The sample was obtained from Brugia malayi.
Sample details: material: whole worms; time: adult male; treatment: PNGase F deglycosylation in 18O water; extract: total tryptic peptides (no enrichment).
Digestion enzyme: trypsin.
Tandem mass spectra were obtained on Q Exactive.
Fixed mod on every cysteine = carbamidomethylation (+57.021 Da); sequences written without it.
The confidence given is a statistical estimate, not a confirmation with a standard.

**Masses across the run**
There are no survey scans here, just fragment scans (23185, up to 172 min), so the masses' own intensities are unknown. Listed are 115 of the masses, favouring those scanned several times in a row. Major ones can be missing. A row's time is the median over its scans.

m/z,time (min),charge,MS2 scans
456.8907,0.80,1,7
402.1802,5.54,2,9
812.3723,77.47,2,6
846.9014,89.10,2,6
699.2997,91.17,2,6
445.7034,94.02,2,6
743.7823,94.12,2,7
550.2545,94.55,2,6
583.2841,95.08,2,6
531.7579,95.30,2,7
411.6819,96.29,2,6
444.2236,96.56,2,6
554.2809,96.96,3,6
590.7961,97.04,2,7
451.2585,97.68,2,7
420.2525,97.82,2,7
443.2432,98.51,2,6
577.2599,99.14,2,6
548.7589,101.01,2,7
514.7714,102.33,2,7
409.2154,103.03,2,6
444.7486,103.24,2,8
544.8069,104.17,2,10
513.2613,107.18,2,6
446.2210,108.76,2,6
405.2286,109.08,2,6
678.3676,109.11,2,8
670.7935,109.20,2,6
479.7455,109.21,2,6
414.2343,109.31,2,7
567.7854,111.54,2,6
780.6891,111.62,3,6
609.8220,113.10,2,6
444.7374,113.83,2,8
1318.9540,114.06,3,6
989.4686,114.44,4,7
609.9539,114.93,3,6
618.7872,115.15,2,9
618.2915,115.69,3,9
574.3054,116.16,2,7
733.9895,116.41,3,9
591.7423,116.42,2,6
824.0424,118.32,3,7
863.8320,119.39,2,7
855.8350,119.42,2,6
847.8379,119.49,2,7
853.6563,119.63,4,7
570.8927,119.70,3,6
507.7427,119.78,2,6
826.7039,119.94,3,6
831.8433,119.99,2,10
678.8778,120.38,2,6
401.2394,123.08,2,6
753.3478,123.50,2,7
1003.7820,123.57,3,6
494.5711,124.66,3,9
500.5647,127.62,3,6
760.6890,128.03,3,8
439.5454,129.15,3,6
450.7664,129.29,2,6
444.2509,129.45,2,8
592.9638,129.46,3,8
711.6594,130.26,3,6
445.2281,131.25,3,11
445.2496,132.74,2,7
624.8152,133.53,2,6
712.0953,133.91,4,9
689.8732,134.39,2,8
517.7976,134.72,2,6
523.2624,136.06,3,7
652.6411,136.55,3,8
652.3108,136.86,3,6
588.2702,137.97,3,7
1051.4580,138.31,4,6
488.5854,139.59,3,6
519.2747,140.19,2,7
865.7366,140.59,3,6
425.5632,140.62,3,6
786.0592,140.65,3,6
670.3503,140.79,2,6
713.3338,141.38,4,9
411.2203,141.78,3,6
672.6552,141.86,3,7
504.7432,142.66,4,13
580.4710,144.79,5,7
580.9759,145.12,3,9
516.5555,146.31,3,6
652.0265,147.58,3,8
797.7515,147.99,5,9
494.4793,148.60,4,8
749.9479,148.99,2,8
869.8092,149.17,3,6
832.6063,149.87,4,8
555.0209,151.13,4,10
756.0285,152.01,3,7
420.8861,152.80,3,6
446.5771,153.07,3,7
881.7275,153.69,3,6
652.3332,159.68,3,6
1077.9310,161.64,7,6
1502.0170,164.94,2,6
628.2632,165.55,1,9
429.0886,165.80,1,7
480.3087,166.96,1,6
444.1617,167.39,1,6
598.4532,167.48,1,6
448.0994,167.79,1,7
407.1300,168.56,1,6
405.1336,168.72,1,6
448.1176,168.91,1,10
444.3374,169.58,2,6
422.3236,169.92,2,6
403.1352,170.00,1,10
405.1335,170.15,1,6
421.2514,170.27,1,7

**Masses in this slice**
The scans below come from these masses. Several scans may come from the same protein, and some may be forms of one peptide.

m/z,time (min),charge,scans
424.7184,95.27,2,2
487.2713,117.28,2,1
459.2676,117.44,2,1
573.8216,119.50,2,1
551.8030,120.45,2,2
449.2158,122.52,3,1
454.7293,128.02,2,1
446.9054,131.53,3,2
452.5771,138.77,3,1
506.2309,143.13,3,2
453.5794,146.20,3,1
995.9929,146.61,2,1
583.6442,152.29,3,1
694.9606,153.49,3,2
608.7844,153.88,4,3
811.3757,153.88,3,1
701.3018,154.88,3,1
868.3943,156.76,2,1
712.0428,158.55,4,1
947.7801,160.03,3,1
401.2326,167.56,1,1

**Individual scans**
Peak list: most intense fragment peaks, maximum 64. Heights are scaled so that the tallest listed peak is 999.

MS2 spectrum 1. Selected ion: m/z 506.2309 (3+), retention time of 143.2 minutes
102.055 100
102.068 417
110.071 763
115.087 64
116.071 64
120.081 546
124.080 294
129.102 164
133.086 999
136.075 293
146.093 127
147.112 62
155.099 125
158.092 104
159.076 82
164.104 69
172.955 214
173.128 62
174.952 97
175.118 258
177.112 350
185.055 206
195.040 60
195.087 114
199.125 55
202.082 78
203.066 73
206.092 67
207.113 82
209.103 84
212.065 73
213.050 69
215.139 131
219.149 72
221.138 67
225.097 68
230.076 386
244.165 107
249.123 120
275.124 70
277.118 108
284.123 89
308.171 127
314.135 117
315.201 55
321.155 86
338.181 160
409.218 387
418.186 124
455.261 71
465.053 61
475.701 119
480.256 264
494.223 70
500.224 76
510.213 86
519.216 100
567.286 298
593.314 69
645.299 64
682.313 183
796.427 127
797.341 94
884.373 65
Sequence: LGHHSTSDDSAAYR
Certainty: 99%
Marked peaks: immonium H 110.071 | immonium Y 136.075 | y(1)-NH3 158.092 | y(1) 175.118 | b(3) 308.171 | y(2)-NH3 321.155 | y(2) 338.181 | y(3) 409.218 | b(8)++ 418.186 | b(9)++ 475.701 | y(4) 480.256 | parent-H2O+++ 500.224 | b(10)-H2O++ 510.213 | b(10)++ 519.216 | y(5) 567.286 | y(6) 682.313 | y(7) 797.341 | y(8) 884.373

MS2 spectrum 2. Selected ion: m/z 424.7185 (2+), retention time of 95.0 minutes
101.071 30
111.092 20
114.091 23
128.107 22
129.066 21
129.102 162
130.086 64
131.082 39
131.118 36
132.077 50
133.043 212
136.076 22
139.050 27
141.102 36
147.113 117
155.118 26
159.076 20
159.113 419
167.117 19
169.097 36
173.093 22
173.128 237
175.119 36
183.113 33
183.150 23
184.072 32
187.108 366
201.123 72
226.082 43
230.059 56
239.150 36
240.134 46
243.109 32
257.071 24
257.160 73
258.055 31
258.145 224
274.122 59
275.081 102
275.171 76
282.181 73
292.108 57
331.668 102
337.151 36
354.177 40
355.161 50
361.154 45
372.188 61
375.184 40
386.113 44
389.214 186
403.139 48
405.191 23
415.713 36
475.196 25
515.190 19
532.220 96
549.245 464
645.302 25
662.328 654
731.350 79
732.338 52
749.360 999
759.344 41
Sequence: VSLCNQK
Certainty: 99%
Marked peaks: immonium Q 101.071 | y(1)-H2O 129.102 | y(1)-NH3 130.086 | immonium C(cam) 133.043 | y(1) 147.113 | a(2) 159.113 | b(2)-H2O 169.097 | internal-SL-CO 173.128 | internal-SL-H2O 183.113 | b(2) 187.108 | internal-SL 201.123 | internal-NQ 243.109 | y(2)-H2O 257.160 | y(2)-NH3 258.145 | internal-LC 274.122 | internal-CN 275.081 | y(2) 275.171 | b(3)-H2O 282.181 | y(5)++ 331.668 | internal-SLC 361.154 | y(3)-NH3 372.188 | y(6)++ 375.184 | y(3) 389.214 | internal-CNQ 403.139 | parent-H2O++ 415.713 | internal-SLCN 475.196 | y(4)-NH3 532.220 | y(4) 549.245 | y(5)-NH3 645.302 | y(5) 662.328 | y(6)-H2O 731.350 | y(6)-NH3 732.338 | y(6) 749.360

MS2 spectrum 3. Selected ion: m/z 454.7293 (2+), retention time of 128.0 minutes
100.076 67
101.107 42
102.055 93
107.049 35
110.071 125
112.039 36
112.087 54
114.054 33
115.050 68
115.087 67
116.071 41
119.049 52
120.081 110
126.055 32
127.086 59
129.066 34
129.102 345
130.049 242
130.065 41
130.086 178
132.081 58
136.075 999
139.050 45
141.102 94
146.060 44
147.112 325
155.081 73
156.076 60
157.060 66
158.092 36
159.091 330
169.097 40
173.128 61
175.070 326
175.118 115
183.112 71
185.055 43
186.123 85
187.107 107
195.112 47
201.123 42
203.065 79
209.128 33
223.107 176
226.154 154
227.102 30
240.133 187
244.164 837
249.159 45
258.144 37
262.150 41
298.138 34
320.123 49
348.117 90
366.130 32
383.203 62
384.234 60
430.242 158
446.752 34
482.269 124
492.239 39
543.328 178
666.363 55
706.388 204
Sequence: DSYLWPK
Certainty: 99%
Marked peaks: immonium K 101.107 | y(1)-H2O 129.102 | y(1)-NH3 130.086 | immonium Y 136.075 | y(1) 147.112 | immonium W 159.091 | a(2) 175.070 | b(2)-H2O 185.055 | b(2) 203.065 | y(2)-H2O 226.154 | y(2) 244.164 | b(3)-H2O 348.117 | b(3) 366.130 | y(3) 430.242 | y(4) 543.328 | y(5) 706.388

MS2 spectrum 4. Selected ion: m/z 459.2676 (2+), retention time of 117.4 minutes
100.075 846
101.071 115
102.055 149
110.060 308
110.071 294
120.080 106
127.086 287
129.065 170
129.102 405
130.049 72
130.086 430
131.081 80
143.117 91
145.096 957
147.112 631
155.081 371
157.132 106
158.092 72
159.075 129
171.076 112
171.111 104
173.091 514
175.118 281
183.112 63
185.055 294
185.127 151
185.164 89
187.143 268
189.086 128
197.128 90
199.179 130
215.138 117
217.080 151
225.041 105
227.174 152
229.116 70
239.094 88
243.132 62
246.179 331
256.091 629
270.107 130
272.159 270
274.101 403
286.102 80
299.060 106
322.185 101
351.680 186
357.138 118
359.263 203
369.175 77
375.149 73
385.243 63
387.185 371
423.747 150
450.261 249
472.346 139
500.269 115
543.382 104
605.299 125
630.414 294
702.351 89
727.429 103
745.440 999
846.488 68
Sequence: ATDSALLVK
Certainty: 99%
Marked peaks: y(1)-H2O 129.102 | y(1)-NH3 130.086 | internal-SA-CO 131.081 | a(2) 145.096 | y(1) 147.112 | b(2)-H2O 155.081 | internal-AL-CO 157.132 | internal-SA 159.075 | b(2) 173.091 | internal-AL 185.127 | internal-TD-CO 189.086 | internal-LL-CO 199.179 | internal-TD 217.080 | internal-LL 227.174 | y(2) 246.179 | internal-DSA-H2O 256.091 | b(3)-H2O 270.107 | internal-SAL 272.159 | internal-DSA 274.101 | b(4)-H2O 357.138 | y(3) 359.263 | b(4) 375.149 | internal-SALL 385.243 | internal-DSAL 387.185 | y(8)++ 423.747 | parent-H2O++ 450.261 | y(4) 472.346 | y(5) 543.382 | y(6) 630.414 | y(7)-H2O 727.429 | y(7) 745.440 | y(8) 846.488

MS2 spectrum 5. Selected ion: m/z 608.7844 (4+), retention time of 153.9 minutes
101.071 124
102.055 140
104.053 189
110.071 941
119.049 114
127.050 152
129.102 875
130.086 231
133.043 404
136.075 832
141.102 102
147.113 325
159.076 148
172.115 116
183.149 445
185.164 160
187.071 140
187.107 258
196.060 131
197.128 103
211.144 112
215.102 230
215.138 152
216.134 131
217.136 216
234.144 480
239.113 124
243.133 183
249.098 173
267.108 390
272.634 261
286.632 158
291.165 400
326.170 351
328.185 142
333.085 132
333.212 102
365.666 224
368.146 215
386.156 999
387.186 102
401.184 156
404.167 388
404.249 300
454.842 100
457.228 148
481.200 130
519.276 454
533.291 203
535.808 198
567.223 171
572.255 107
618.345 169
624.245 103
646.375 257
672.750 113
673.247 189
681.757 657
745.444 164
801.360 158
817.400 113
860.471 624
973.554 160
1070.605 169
Sequence: HEHPATGACGDNDPIDVIEIGSK
Certainty: 99%
Marked peaks: immonium E 102.055 | immonium H 110.071 | y(1)-H2O 129.102 | y(1)-NH3 130.086 | immonium C(cam) 133.043 | y(1) 147.113 | internal-TG 159.076 | internal-PI-CO 183.149 | internal-DV-CO 187.107 | internal-PI 211.144 | internal-DV 215.102 | internal-IE-CO 215.138 | y(2)-H2O 216.134 | y(2) 234.144 | a(2) 239.113 | internal-IE 243.133 | b(2)-H2O 249.098 | b(2) 267.108 | b(5)++ 286.632 | y(3) 291.165 | internal-DPI 326.170 | internal-IDV 328.185 | internal-CGD 333.085 | b(7)++ 365.666 | b(3)-H2O 386.156 | internal-EIGS 387.186 | b(8)++ 401.184 | b(3) 404.167 | y(4) 404.249 | b(13)+++ 454.842 | internal-DVIE 457.228 | b(9)++ 481.200 | y(5) 533.291 | y(10)++ 535.808 | b(11)++ 567.223 | b(5) 572.255 | b(12)++ 624.245 | y(6) 646.375 | b(13)-H2O++ 672.750 | b(13)-NH3++ 673.247 | b(13)++ 681.757 | y(7) 745.444 | b(8) 801.360 | y(8) 860.471 | y(9) 973.554 | y(10) 1070.605

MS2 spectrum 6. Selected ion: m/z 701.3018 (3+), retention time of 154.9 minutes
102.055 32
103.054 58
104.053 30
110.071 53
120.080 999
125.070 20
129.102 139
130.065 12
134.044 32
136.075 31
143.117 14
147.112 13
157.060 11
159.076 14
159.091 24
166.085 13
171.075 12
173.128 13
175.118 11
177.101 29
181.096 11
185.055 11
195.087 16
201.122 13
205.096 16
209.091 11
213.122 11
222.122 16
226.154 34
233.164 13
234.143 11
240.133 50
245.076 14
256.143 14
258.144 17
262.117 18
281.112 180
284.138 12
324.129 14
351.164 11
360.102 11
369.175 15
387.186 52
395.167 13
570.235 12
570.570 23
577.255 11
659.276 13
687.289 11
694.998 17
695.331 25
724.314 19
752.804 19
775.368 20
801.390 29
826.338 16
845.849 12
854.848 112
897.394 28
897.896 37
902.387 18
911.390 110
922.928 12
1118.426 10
Sequence: KEEPKEESDEDMGFGLFD
Certainty: 90%
Marked peaks: immonium E 102.055 | immonium M 104.053 | immonium F 120.080 | y(1) 134.044 | internal-GF-CO 177.101 | internal-GF 205.096 | internal-PK 226.154 | b(2)-H2O 240.133 | internal-DE 245.076 | b(2) 258.144 | internal-GFG 262.117 | y(2) 281.112 | internal-DED 360.102 | b(3)-H2O 369.175 | b(3) 387.186 | b(13)++ 752.804 | b(14)++ 826.338 | b(15)-H2O++ 845.849 | b(15)++ 854.848 | b(16)-H2O++ 902.387 | b(16)++ 911.390

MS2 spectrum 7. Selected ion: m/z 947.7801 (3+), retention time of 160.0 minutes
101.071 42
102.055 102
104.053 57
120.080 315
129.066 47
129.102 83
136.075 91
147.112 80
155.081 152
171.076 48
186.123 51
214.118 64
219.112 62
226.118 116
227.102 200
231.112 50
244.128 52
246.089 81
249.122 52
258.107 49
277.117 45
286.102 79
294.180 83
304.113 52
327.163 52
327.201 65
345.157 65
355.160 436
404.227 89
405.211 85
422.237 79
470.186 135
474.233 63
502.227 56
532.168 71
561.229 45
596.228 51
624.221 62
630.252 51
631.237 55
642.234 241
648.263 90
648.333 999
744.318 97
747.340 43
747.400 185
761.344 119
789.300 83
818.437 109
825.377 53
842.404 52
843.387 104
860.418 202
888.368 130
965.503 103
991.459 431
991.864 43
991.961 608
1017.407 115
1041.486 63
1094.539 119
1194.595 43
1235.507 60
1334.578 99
Sequence: SSEMNVLVPGAEDGDFVEFAVPEQFK
Certainty: 90%
Marked peaks: immonium Q 101.071 | immonium E 102.055 | immonium M 104.053 | immonium F 120.080 | internal-GA 129.066 | y(1)-H2O 129.102 | y(1) 147.112 | internal-PG 155.081 | internal-NV-CO 186.123 | internal-NV 214.118 | internal-FA 219.112 | internal-PGA 226.118 | internal-PE 227.102 | internal-MN 246.089 | internal-EF-CO 249.122 | internal-EQ 258.107 | internal-EF 277.117 | b(3)-H2O 286.102 | y(2) 294.180 | b(3) 304.113 | internal-NVL 327.201 | internal-MNV 345.157 | internal-PEQ 355.160 | y(3)-H2O 404.227 | y(3)-NH3 405.211 | y(3) 422.237 | internal-PGAED 470.186 | internal-PEQF 502.227 | b(5)-NH3 532.168 | b(6)-H2O 630.252 | b(6)-NH3 631.237 | b(6) 648.263 | y(5) 648.333 | b(7)-NH3 744.318 | y(6) 747.400 | b(7) 761.344 | y(7) 818.437 | b(8)-H2O 842.404 | b(8)-NH3 843.387 | b(8) 860.418 | y(8) 965.503 | y(18)++ 991.459 | y(18)++ isotope 991.961 | y(9) 1094.539

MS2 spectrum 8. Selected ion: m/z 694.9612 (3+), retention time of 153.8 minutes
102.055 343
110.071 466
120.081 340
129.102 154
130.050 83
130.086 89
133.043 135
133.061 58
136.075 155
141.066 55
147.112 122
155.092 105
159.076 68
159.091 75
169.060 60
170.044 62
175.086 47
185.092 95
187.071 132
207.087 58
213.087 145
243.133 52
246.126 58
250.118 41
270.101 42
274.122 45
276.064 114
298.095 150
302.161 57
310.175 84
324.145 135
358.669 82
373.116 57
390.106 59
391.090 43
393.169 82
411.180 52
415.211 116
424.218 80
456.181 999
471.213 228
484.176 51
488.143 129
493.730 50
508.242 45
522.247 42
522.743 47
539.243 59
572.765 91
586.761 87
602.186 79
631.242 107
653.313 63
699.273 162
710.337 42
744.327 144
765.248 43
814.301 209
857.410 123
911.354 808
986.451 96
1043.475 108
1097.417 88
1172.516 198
Sequence: FWHCLLEGEPDCDNYK
Certainty: 99%
Marked peaks: immonium E 102.055 | immonium H 110.071 | immonium F 120.081 | y(1)-H2O 129.102 | y(1)-NH3 130.086 | immonium C(cam) 133.043 | immonium Y 136.075 | y(1) 147.112 | internal-EG-CO 159.076 | immonium W 159.091 | internal-EG-H2O 169.060 | internal-PD-CO 185.092 | internal-EG 187.071 | internal-PD 213.087 | internal-LE 243.133 | internal-CL-CO 246.126 | internal-HC-CO 270.101 | internal-CL 274.122 | internal-DC 276.064 | internal-HC 298.095 | y(2) 310.175 | internal-WH 324.145 | internal-PDC 373.116 | internal-CDN 390.106 | internal-DCD 391.090 | internal-HCL 411.180 | y(3) 424.218 | y(7)++ 456.181 | b(3) 471.213 | internal-WHC 484.176 | internal-PDCD 488.143 | b(7)++ 493.730 | y(4) 539.243 | b(9)++ 586.761 | internal-PDCDN 602.186 | b(4) 631.242 | y(5) 699.273 | b(5) 744.327 | internal-PDCDNY 765.248 | y(6) 814.301 | b(6) 857.410 | y(7) 911.354 | b(7) 986.451 | b(8) 1043.475 | y(9) 1097.417 | b(9) 1172.516

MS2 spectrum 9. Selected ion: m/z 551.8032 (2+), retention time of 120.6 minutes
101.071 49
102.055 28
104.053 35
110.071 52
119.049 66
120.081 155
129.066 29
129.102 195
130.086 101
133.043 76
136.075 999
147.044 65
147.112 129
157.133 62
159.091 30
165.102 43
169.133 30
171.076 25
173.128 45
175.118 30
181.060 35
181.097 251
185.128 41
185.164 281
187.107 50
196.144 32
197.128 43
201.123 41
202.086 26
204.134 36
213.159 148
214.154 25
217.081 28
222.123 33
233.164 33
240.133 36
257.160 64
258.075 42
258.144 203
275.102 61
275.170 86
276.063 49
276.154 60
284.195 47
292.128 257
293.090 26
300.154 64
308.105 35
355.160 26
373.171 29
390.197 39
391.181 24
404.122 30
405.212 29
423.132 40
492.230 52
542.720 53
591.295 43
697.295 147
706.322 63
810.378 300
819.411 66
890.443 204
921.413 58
Sequence: LVAIDVTDEK
Certainty: 99%
Marked peaks: immonium E 102.055 | y(1)-H2O 129.102 | y(1)-NH3 130.086 | y(1) 147.112 | a(2) 185.164 | b(2) 213.159 | y(2)-H2O 258.144 | y(2) 276.154 | b(3) 284.195 | internal-AID 300.154 | y(3)-H2O 373.171 | y(3) 391.181 | y(4) 492.230 | y(5) 591.295 | y(6) 706.322 | y(7) 819.411 | y(8) 890.443

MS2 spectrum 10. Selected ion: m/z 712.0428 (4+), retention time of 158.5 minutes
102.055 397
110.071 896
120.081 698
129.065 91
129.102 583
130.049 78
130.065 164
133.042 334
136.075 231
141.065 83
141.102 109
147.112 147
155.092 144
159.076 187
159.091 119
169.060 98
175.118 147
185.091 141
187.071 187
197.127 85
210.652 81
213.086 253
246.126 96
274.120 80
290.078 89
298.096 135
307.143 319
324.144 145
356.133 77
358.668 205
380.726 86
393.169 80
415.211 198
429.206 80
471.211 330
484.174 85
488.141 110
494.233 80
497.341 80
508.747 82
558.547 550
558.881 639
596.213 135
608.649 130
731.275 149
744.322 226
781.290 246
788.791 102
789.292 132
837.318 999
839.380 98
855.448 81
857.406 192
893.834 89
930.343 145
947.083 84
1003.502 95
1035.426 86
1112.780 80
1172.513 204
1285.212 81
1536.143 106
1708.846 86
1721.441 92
Relative to scan 8, this peptide measures about 762.28 Da heavier. Recurring here: scan 8's b(3), b(5), b(6), b(9) and y(1). Moved by the same mass, divided by the ion's charge: that scan's y(7)++ to 837.318 (y(13)++ here).
Sequence: FWHCLLEGEPDCDNYKGQCECK
Certainty: 99%
Marked peaks: immonium E 102.055 | immonium H 110.071 | immonium F 120.081 | y(1)-H2O 129.102 | immonium C(cam) 133.042 | immonium Y 136.075 | y(1) 147.112 | internal-EG-CO 159.076 | immonium W 159.091 | internal-EG-H2O 169.060 | internal-PD-CO 185.091 | internal-EG 187.071 | internal-PD 213.086 | internal-CL-CO 246.126 | internal-CL 274.120 | internal-CE 290.078 | internal-HC 298.096 | y(2) 307.143 | internal-WH 324.144 | b(6)++ 429.206 | b(3) 471.211 | internal-WHC 484.174 | internal-PDCD 488.141 | y(13)+++ 558.547 | y(13)+++ isotope 558.881 | y(4) 596.213 | y(11)++ 731.275 | b(5) 744.322 | y(6) 781.290 | y(12)++ 788.791 | y(12)++ isotope 789.292 | y(13)++ 837.318 | b(6) 857.406 | y(15)++ 930.343 | b(9) 1172.513

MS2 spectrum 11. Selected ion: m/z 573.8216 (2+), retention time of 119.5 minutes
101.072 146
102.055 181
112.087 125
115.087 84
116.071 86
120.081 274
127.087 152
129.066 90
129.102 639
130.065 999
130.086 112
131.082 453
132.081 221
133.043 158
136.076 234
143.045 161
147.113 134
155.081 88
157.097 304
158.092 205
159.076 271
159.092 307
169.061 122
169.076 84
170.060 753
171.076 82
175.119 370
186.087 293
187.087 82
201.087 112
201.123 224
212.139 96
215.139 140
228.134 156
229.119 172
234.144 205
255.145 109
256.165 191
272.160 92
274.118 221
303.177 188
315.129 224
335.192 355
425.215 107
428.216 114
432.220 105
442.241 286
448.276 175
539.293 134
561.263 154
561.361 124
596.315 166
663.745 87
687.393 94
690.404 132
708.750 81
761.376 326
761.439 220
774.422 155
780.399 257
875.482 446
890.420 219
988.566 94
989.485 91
Sequence: SAINAEIITSK
Certainty: 99%
Marked peaks: immonium E 102.055 | y(1)-H2O 129.102 | y(1)-NH3 130.086 | a(2) 131.082 | y(1) 147.113 | b(2) 159.076 | y(2) 234.144 | b(3) 272.160 | internal-NAE 315.129 | y(3) 335.192 | internal-INAE 428.216 | y(4) 448.276 | y(5) 561.361 | y(6) 690.404 | y(7) 761.439 | y(8) 875.482 | y(9) 988.566

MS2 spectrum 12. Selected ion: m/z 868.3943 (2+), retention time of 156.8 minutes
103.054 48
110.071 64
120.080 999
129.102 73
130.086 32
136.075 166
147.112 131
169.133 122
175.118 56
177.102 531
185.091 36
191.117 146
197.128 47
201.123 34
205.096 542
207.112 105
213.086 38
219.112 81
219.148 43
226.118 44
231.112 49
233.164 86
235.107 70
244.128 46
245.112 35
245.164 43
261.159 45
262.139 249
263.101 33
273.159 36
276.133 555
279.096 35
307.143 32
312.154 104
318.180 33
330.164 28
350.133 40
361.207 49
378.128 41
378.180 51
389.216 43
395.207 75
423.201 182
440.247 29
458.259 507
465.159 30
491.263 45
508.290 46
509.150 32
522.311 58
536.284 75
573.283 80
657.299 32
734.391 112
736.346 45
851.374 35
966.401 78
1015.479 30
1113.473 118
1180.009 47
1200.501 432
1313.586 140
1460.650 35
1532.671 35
Sequence: GFAFISFDDYDPVDK
Certainty: 99%
Marked peaks: immonium F 120.080 | y(1)-H2O 129.102 | y(1)-NH3 130.086 | immonium Y 136.075 | y(1) 147.112 | internal-PV-CO 169.133 | a(2) 177.102 | internal-DP-CO 185.091 | internal-FA-CO 191.117 | internal-PV 197.128 | internal-IS 201.123 | b(2) 205.096 | internal-SF-CO 207.112 | internal-DP 213.086 | internal-FA 219.112 | internal-FI-CO 233.164 | internal-SF 235.107 | y(2)-H2O 244.128 | y(2)-NH3 245.112 | internal-FI 261.159 | y(2) 262.139 | internal-FD 263.101 | b(3) 276.133 | internal-DY 279.096 | internal-DPV 312.154 | internal-SFD 350.133 | y(3) 361.207 | internal-FDD 378.128 | a(4) 395.207 | b(4) 423.201 | y(4)-H2O 440.247 | y(4) 458.259 | internal-SFDD 465.159 | a(5) 508.290 | internal-DDYD 509.150 | b(5) 536.284 | y(5) 573.283 | y(11)++ 657.299 | y(6) 736.346 | y(7) 851.374 | y(8) 966.401 | y(9) 1113.473 | y(10) 1200.501 | y(11) 1313.586 | y(12) 1460.650

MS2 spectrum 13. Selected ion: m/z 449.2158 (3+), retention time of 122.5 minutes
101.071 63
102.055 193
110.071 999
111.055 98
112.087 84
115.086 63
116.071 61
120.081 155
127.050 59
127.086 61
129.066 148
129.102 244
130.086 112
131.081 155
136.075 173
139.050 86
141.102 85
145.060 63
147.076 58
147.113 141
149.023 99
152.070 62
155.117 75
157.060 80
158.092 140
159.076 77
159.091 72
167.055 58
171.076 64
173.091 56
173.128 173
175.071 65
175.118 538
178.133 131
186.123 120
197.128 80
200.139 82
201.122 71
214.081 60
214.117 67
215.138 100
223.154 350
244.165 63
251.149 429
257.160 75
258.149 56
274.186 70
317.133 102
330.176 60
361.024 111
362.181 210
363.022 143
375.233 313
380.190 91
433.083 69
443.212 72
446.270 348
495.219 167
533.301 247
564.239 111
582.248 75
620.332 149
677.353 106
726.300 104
Sequence: HLEDSSGSSATVR
Certainty: 99%
Marked peaks: immonium E 102.055 | immonium H 110.071 | immonium R-NH3 112.087 | internal-SG-H2O 127.050 | internal-SA-CO 131.081 | internal-SG 145.060 | internal-SS-CO 147.076 | internal-SS-H2O 157.060 | y(1)-NH3 158.092 | internal-SA 159.076 | internal-AT 173.091 | internal-TV-CO 173.128 | internal-SS 175.071 | y(1) 175.118 | internal-TV 201.122 | a(2) 223.154 | b(2) 251.149 | y(2)-NH3 257.160 | y(5)-H2O++ 258.149 | y(2) 274.186 | y(7)-H2O++ 330.176 | b(3)-H2O 362.181 | y(3) 375.233 | b(3) 380.190 | parent-H2O+++ 443.212 | y(4) 446.270 | b(4) 495.219 | y(5) 533.301 | b(5)-H2O 564.239 | b(5) 582.248 | y(6) 620.332 | y(7) 677.353 | b(7) 726.300

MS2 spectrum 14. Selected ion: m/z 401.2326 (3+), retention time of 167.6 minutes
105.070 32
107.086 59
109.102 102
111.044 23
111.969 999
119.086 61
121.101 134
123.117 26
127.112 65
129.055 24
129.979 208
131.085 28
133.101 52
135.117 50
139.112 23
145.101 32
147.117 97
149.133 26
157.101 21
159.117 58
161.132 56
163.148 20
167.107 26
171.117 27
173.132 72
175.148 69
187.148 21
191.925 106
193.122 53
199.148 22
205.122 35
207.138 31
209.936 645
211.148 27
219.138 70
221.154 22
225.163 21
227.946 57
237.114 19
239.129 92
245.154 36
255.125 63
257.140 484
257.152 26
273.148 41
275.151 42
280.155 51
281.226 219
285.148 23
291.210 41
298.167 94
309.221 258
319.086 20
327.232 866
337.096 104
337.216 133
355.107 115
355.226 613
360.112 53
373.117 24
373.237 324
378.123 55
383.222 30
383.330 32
Sequence: no confident match

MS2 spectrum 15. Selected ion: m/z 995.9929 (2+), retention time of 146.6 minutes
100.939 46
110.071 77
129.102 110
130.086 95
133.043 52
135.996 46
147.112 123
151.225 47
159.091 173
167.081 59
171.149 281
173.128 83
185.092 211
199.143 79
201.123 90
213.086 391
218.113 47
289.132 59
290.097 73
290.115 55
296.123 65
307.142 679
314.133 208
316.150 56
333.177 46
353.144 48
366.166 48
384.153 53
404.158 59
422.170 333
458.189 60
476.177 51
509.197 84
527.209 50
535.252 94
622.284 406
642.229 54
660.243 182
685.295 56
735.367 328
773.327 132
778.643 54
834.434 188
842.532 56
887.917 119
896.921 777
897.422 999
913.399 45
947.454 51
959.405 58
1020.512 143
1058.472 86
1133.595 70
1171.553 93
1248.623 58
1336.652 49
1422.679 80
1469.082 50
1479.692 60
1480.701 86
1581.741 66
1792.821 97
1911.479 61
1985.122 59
Sequence: VVPDTGSSDLWVISIDCK
Certainty: 99%
Marked peaks: y(1)-H2O 129.102 | y(1)-NH3 130.086 | immonium C(cam) 133.043 | y(1) 147.112 | immonium W 159.091 | a(2) 171.149 | internal-IS-CO 173.128 | internal-PD-CO 185.092 | b(2) 199.143 | internal-IS 201.123 | internal-PD 213.086 | y(2)-H2O 289.132 | internal-SSD 290.097 | y(2)-NH3 290.115 | internal-PDT-H2O 296.123 | y(2) 307.142 | internal-PDT 314.133 | internal-SDL 316.150 | y(3)-H2O 404.158 | y(3) 422.170 | internal-PDTGS 458.189 | internal-SIDC 476.177 | y(4) 535.252 | y(5) 622.284 | y(6) 735.367 | y(7) 834.434 | y(16)-H2O++ 887.917 | y(16)++ 896.921 | y(16)++ isotope 897.422 | y(8) 1020.512 | y(9) 1133.595 | y(10) 1248.623 | y(12) 1422.679 | y(16) 1792.821

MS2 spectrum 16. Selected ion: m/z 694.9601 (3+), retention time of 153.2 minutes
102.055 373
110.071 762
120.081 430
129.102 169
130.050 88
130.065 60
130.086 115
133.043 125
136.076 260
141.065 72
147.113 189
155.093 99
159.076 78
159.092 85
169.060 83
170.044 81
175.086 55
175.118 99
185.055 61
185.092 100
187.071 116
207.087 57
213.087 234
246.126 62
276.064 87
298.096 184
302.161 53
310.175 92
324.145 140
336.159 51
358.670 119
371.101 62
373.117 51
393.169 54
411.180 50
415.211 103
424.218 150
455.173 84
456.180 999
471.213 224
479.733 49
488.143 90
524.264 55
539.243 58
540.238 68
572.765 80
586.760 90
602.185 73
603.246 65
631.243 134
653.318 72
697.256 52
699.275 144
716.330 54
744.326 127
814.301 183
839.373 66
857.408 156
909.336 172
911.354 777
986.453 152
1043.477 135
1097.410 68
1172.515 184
Same precursor as scan 8. Shared peaks include that scan's y(2), y(3), y(4), y(5), y(6), y(7), y(7)++ and y(9).
Sequence: FWHCLLEGEPDCDNYK
Certainty: 99%
Marked peaks: immonium E 102.055 | immonium H 110.071 | immonium F 120.081 | y(1)-H2O 129.102 | y(1)-NH3 130.086 | immonium C(cam) 133.043 | immonium Y 136.076 | y(1) 147.113 | internal-EG-CO 159.076 | immonium W 159.092 | internal-EG-H2O 169.060 | internal-PD-CO 185.092 | internal-EG 187.071 | internal-PD 213.087 | internal-DC 276.064 | internal-HC 298.096 | y(2) 310.175 | internal-WH 324.145 | internal-PDC 373.117 | internal-HCL 411.180 | y(3) 424.218 | y(7)++ 456.180 | b(3) 471.213 | internal-PDCD 488.143 | internal-HCLL 524.264 | y(4) 539.243 | b(9)++ 586.760 | internal-PDCDN 602.185 | a(4) 603.246 | b(4) 631.243 | y(5) 699.275 | a(5) 716.330 | b(5) 744.326 | y(6) 814.301 | b(6) 857.408 | y(7) 911.354 | b(7) 986.453 | b(8) 1043.477 | y(9) 1097.410 | b(9) 1172.515

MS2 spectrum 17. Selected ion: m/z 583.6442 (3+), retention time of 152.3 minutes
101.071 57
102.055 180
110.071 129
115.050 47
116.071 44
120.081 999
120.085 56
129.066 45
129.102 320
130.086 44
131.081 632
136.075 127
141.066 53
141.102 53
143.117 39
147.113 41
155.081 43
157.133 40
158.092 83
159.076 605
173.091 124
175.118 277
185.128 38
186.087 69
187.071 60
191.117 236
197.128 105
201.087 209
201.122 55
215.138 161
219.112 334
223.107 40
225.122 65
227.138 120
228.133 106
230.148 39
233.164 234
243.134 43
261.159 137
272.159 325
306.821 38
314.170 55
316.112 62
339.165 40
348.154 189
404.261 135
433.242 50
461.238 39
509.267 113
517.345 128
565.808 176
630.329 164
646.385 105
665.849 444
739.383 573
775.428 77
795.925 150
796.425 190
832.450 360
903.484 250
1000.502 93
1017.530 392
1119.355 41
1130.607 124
Sequence: SALFAEINAGEEITKR
Certainty: 99%
Marked peaks: internal-AG-CO 101.071 | immonium E 102.055 | immonium F 120.081 | internal-AG 129.066 | a(2) 131.081 | b(2)-H2O 141.066 | internal-AL-CO 157.133 | y(1)-NH3 158.092 | b(2) 159.076 | internal-AE-CO 173.091 | y(1) 175.118 | internal-AL 185.128 | internal-NA 186.087 | internal-GE 187.071 | internal-FA-CO 191.117 | internal-IT-H2O 197.128 | internal-AE 201.087 | internal-IT 215.138 | internal-FA 219.112 | internal-EI-H2O 225.122 | internal-IN 228.133 | internal-TK 230.148 | internal-LF-CO 233.164 | internal-EI 243.134 | internal-LF 261.159 | b(3) 272.159 | internal-AEI 314.170 | internal-GEE 316.112 | internal-FAE 348.154 | y(3) 404.261 | internal-LFAE 461.238 | y(9)++ 509.267 | y(4) 517.345 | y(10)++ 565.808 | y(11)++ 630.329 | y(5) 646.385 | y(12)++ 665.849 | y(13)++ 739.383 | y(6) 775.428 | y(14)++ 795.925 | y(14)++ isotope 796.425 | y(7) 832.450 | y(8) 903.484 | y(9)-NH3 1000.502 | y(9) 1017.530 | y(10) 1130.607

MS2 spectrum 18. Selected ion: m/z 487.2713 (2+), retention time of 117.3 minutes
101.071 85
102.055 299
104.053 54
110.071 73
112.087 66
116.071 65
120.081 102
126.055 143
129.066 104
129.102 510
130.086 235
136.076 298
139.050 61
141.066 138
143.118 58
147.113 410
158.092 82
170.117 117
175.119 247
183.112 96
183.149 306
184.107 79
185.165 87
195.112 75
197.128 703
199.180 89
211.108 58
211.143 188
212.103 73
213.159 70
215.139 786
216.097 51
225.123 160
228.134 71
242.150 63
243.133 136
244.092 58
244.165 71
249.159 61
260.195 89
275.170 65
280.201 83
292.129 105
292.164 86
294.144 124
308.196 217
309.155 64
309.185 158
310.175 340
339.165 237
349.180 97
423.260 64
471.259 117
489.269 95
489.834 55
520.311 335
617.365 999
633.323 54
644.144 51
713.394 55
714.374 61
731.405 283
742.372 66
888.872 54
Sequence: ELNPPIYK
Certainty: 99%
Marked peaks: a(1) 102.055 | y(1)-H2O 129.102 | y(1)-NH3 130.086 | immonium Y 136.076 | y(1) 147.113 | internal-PI-CO 183.149 | internal-NP-CO 184.107 | internal-PP 195.112 | internal-PI 211.143 | internal-NP 212.103 | a(2) 215.139 | b(2)-H2O 225.123 | internal-LN 228.134 | b(2) 243.133 | y(2)-H2O 292.164 | internal-PPI 308.196 | internal-NPP 309.155 | y(5)++ 309.185 | y(2) 310.175 | b(3)-H2O 339.165 | y(3) 423.260 | internal-PPIY 471.259 | y(4) 520.311 | y(5) 617.365 | y(6)-NH3 714.374 | y(6) 731.405

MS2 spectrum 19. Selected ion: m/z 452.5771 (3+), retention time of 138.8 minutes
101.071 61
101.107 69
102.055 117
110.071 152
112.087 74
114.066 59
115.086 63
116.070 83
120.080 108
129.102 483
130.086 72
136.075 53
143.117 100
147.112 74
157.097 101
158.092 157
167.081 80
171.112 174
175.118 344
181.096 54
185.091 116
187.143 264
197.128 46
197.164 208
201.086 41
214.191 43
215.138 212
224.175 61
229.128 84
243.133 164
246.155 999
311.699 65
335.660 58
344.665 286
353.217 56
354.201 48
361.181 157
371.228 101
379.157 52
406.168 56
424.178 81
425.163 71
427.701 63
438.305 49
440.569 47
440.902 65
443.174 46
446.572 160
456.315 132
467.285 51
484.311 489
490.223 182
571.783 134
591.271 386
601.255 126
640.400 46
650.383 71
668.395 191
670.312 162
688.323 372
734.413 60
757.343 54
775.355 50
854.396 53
Sequence: KIELPSPTEDAR
Certainty: 99%
Marked peaks: a(1) 101.107 | immonium E 102.055 | immonium R-NH3 112.087 | internal-PS-CO 157.097 | y(1)-NH3 158.092 | internal-PS-H2O 167.081 | y(1) 175.118 | y(3)++ 181.096 | internal-PS 185.091 | a(2) 214.191 | internal-IE-CO 215.138 | b(2)-H2O 224.175 | y(2)-NH3 229.128 | internal-IE 243.133 | y(2) 246.155 | y(6)-H2O++ 335.660 | y(6)++ 344.665 | b(3)-H2O 353.217 | b(3)-NH3 354.201 | y(3) 361.181 | b(3) 371.228 | y(8)-H2O++ 427.701 | internal-PTED 443.174 | parent-H2O+++ 446.572 | a(4) 456.315 | b(4)-NH3 467.285 | b(4) 484.311 | y(4) 490.223 | y(5) 591.271 | a(6) 640.400 | b(6)-H2O 650.383 | b(6) 668.395 | y(6)-H2O 670.312 | y(6) 688.323 | y(7)-H2O 757.343 | y(7) 775.355 | y(8)-H2O 854.396

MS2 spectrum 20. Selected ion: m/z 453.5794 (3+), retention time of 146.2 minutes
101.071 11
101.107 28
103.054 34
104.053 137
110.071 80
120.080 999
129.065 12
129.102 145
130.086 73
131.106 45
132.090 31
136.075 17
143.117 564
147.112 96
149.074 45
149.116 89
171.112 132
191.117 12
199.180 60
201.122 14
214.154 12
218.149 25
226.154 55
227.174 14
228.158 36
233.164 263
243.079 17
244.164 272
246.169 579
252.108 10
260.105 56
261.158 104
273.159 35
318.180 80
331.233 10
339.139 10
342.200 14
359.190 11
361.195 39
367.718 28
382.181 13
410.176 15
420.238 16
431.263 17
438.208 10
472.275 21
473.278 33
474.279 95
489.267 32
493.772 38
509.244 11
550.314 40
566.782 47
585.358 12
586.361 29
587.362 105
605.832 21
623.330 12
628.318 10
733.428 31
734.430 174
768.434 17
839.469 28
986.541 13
Sequence: MQIFASNHVIAK
Certainty: 99%
Marked peaks: immonium Q 101.071 | immonium K 101.107 | immonium M 104.053 | immonium H 110.071 | immonium F 120.080 | y(1)-H2O 129.102 | y(1)-NH3 130.086 | y(1) 147.112 | y(2)-NH3 201.122 | y(2) 218.149 | b(2)-NH3 243.079 | b(2) 260.105 | y(3) 331.233 | internal-SNH 339.139 | internal-ASNH 410.176 | y(8)++ 420.238 | internal-SNHV 438.208 | y(9)++ 493.772 | y(10)++ 550.314 | y(11)-NH3++ 605.832 | y(7) 768.434 | y(8) 839.469 | y(9) 986.541

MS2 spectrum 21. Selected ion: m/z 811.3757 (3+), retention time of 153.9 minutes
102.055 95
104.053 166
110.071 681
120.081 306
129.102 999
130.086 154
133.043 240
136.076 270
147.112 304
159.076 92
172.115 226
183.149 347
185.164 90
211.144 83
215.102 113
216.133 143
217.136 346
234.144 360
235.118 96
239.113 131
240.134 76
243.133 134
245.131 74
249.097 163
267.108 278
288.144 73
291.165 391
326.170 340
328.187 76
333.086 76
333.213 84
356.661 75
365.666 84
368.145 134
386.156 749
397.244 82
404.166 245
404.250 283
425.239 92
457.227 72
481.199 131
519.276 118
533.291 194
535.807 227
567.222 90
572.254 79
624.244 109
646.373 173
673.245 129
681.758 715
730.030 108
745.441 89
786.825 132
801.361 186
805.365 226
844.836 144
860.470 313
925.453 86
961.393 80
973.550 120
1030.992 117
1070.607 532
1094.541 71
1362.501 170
Same neutral mass as scan 5, in a different charge state and at about the same time. Recurring here: that scan's y(4), y(5), y(6), y(7), y(8), y(9), y(10) and y(10)++.
Sequence: HEHPATGACGDNDPIDVIEIGSK
Certainty: 99%
Marked peaks: immonium E 102.055 | immonium H 110.071 | y(1)-H2O 129.102 | y(1)-NH3 130.086 | immonium C(cam) 133.043 | y(1) 147.112 | internal-TG 159.076 | internal-PI-CO 183.149 | internal-PI 211.144 | internal-DV 215.102 | y(2)-H2O 216.133 | y(2) 234.144 | internal-HP 235.118 | a(2) 239.113 | internal-IE 243.133 | b(2)-H2O 249.097 | b(2) 267.108 | y(3) 291.165 | internal-DPI 326.170 | internal-IDV 328.187 | internal-CGD 333.086 | b(7)-H2O++ 356.661 | b(7)++ 365.666 | b(3)-H2O 386.156 | b(3) 404.166 | y(4) 404.250 | internal-PIDV 425.239 | internal-DVIE 457.227 | b(9)++ 481.199 | y(5) 533.291 | y(10)++ 535.807 | b(11)++ 567.222 | b(5) 572.254 | b(12)++ 624.244 | y(6) 646.373 | b(13)-NH3++ 673.245 | b(13)++ 681.758 | y(7) 745.441 | b(15)++ 786.825 | b(8) 801.361 | parent-H2O+++ 805.365 | y(8) 860.470 | b(9) 961.393 | y(9) 973.550 | y(10) 1070.607 | b(13) 1362.501

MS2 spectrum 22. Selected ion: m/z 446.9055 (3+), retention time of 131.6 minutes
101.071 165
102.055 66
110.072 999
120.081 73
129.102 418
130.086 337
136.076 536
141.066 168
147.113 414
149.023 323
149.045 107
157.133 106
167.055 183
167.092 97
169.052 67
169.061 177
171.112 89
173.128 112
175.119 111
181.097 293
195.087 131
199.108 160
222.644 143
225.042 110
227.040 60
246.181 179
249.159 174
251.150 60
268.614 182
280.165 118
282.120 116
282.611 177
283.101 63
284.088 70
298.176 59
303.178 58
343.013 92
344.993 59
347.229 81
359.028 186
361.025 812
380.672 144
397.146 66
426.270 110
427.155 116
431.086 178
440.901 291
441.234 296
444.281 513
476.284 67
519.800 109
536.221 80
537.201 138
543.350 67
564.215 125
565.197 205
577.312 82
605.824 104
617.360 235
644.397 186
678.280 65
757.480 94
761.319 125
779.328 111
Sequence: QGDSGHITVPTVK
Certainty: 99%
Marked peaks: a(1) 101.071 | immonium H 110.072 | y(1)-H2O 129.102 | y(1)-NH3 130.086 | y(1) 147.113 | internal-GH-CO 167.092 | b(2)-NH3 169.061 | internal-PT-CO 171.112 | internal-PT-H2O 181.097 | internal-GH 195.087 | internal-PT 199.108 | y(4)++ 222.644 | y(2) 246.181 | internal-HI 251.150 | internal-TVP-H2O 280.165 | internal-SGH 282.120 | b(6)-H2O++ 282.611 | b(3)-H2O 283.101 | b(3)-NH3 284.088 | internal-TVP 298.176 | y(3) 347.229 | internal-DSGH 397.146 | y(4)-H2O 426.270 | b(5)-H2O 427.155 | parent-H2O+++ 440.901 | parent-H2O+++ isotope 441.234 | y(4) 444.281 | y(9)++ 476.284 | y(10)++ 519.800 | y(5) 543.350 | b(6)-H2O 564.215 | b(6)-NH3 565.197 | y(11)++ 577.312 | y(12)++ 605.824 | y(6) 644.397 | b(7)-NH3 678.280 | y(7) 757.480 | b(8)-NH3 779.328

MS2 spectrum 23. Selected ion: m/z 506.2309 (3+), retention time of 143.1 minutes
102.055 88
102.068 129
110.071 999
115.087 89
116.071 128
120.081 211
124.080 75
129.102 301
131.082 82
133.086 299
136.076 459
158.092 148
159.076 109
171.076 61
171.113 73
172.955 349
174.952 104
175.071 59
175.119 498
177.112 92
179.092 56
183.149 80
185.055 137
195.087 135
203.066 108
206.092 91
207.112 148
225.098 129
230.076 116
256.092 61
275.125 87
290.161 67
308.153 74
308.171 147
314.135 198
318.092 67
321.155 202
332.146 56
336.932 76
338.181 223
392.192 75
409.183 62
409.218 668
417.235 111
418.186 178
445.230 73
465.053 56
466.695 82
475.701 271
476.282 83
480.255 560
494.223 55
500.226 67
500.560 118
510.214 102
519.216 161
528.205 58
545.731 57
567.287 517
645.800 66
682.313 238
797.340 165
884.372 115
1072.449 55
The same precursor as scan 1 and at about the same time. Shared peaks include scan 1's y(1), y(2), y(3), y(4), y(5), y(6), y(7) and y(8).
Sequence: LGHHSTSDDSAAYR
Certainty: 99%
Marked peaks: immonium H 110.071 | internal-SA-CO 131.082 | immonium Y 136.076 | y(1)-NH3 158.092 | internal-SA 159.076 | b(2) 171.113 | internal-SD-CO 175.071 | y(1) 175.119 | internal-SD-H2O 185.055 | internal-GH 195.087 | internal-SD 203.066 | internal-HS 225.098 | internal-HH 275.125 | b(3)-H2O 290.161 | b(6)-H2O++ 308.153 | b(3) 308.171 | internal-SDD 318.092 | y(2)-NH3 321.155 | internal-GHH 332.146 | y(2) 338.181 | y(3)-NH3 392.192 | b(8)-H2O++ 409.183 | y(3) 409.218 | a(4) 417.235 | b(8)++ 418.186 | b(4) 445.230 | b(9)-H2O++ 466.695 | b(9)++ 475.701 | y(4) 480.255 | parent-H2O+++ 500.226 | parent-H2O+++ isotope 500.560 | b(10)-H2O++ 510.214 | b(10)++ 519.216 | b(11)-H2O++ 545.731 | y(5) 567.287 | y(6) 682.313 | y(7) 797.340 | y(8) 884.372 | y(10) 1072.449

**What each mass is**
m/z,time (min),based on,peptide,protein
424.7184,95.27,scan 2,VSLCNQK,Bm340
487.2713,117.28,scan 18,ELNPPIYK,bma-rpl-20
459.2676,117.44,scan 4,ATDSALLVK,CAP protein (A8NGC6)
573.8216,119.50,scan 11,SAINAEIITSK,CAP protein (A8NGC6)
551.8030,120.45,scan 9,LVAIDVTDEK,bma-pyp-1
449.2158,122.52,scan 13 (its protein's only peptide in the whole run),HLEDSSGSSATVR,bma-rpn-5 (rests on one peptide)
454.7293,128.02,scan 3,DSYLWPK,Ribokinase (A0A5S6PFE9)
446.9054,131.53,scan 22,QGDSGHITVPTVK,Ribokinase (A0A5S6PFE9)
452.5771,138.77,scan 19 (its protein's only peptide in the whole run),KIELPSPTEDAR,bma-rpt-5 (rests on one peptide)
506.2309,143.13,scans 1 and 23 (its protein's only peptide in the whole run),LGHHSTSDDSAAYR,bma-bckd-1a (rests on one peptide)
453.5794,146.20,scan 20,MQIFASNHVIAK,bma-rpl-20
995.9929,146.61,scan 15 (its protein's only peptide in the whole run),VVPDTGSSDLWVISIDCK,asp-1 (rests on one peptide)
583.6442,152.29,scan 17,SALFAEINAGEEITKR,CAP protein (A8NGC6)
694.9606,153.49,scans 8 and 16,FWHCLLEGEPDCDNYK,Bm340
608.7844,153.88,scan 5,HEHPATGACGDNDPIDVIEIGSK,bma-pyp-1
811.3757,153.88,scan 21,HEHPATGACGDNDPIDVIEIGSK,bma-pyp-1
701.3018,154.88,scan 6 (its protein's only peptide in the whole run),KEEPKEESDEDMGFGLFD,Large ribosomal subunit protein P2 (A8QCH8) (rests on one peptide)
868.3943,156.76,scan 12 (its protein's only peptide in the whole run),GFAFISFDDYDPVDK,"Bm9909, isoform c (A0A1I9G293) (rests on one peptide)"
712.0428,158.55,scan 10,FWHCLLEGEPDCDNYKGQCECK,Bm340
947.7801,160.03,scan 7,SSEMNVLVPGAEDGDFVEFAVPEQFK,CAP protein (A8NGC6)
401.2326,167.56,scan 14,no label,-

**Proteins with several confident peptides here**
- Scans 2, 8, 10 and 16: 3 peptides of Bm340 (Bm340, A0A0K0JA37). These scans cover residues 26-32 and 36-57 of its 61 residues.
- Scans 3 and 22: 2 peptides of Ribokinase (Bm18203, A0A5S6PFE9). These scans cover residues 232-244 and 293-299 of its 307 residues.
- Scans 4, 7, 11 and 17: 4 peptides of CAP protein (Bm1_01905, A8NGC6). These scans cover residues 859-874, 910-918 and 1029-1065 of its 1081 residues.
- Scans 5, 9 and 21: 2 peptides of inorganic diphosphatase (bma-pyp-1, A0A0H5S079). These scans cover residues 163-185 and 213-222 of its 343 residues.
- Scans 18 and 20: 2 peptides of 60S ribosomal protein L18a (bma-rpl-20, A0A0H5SC59). These scans cover residues 25-44 of its 180 residues.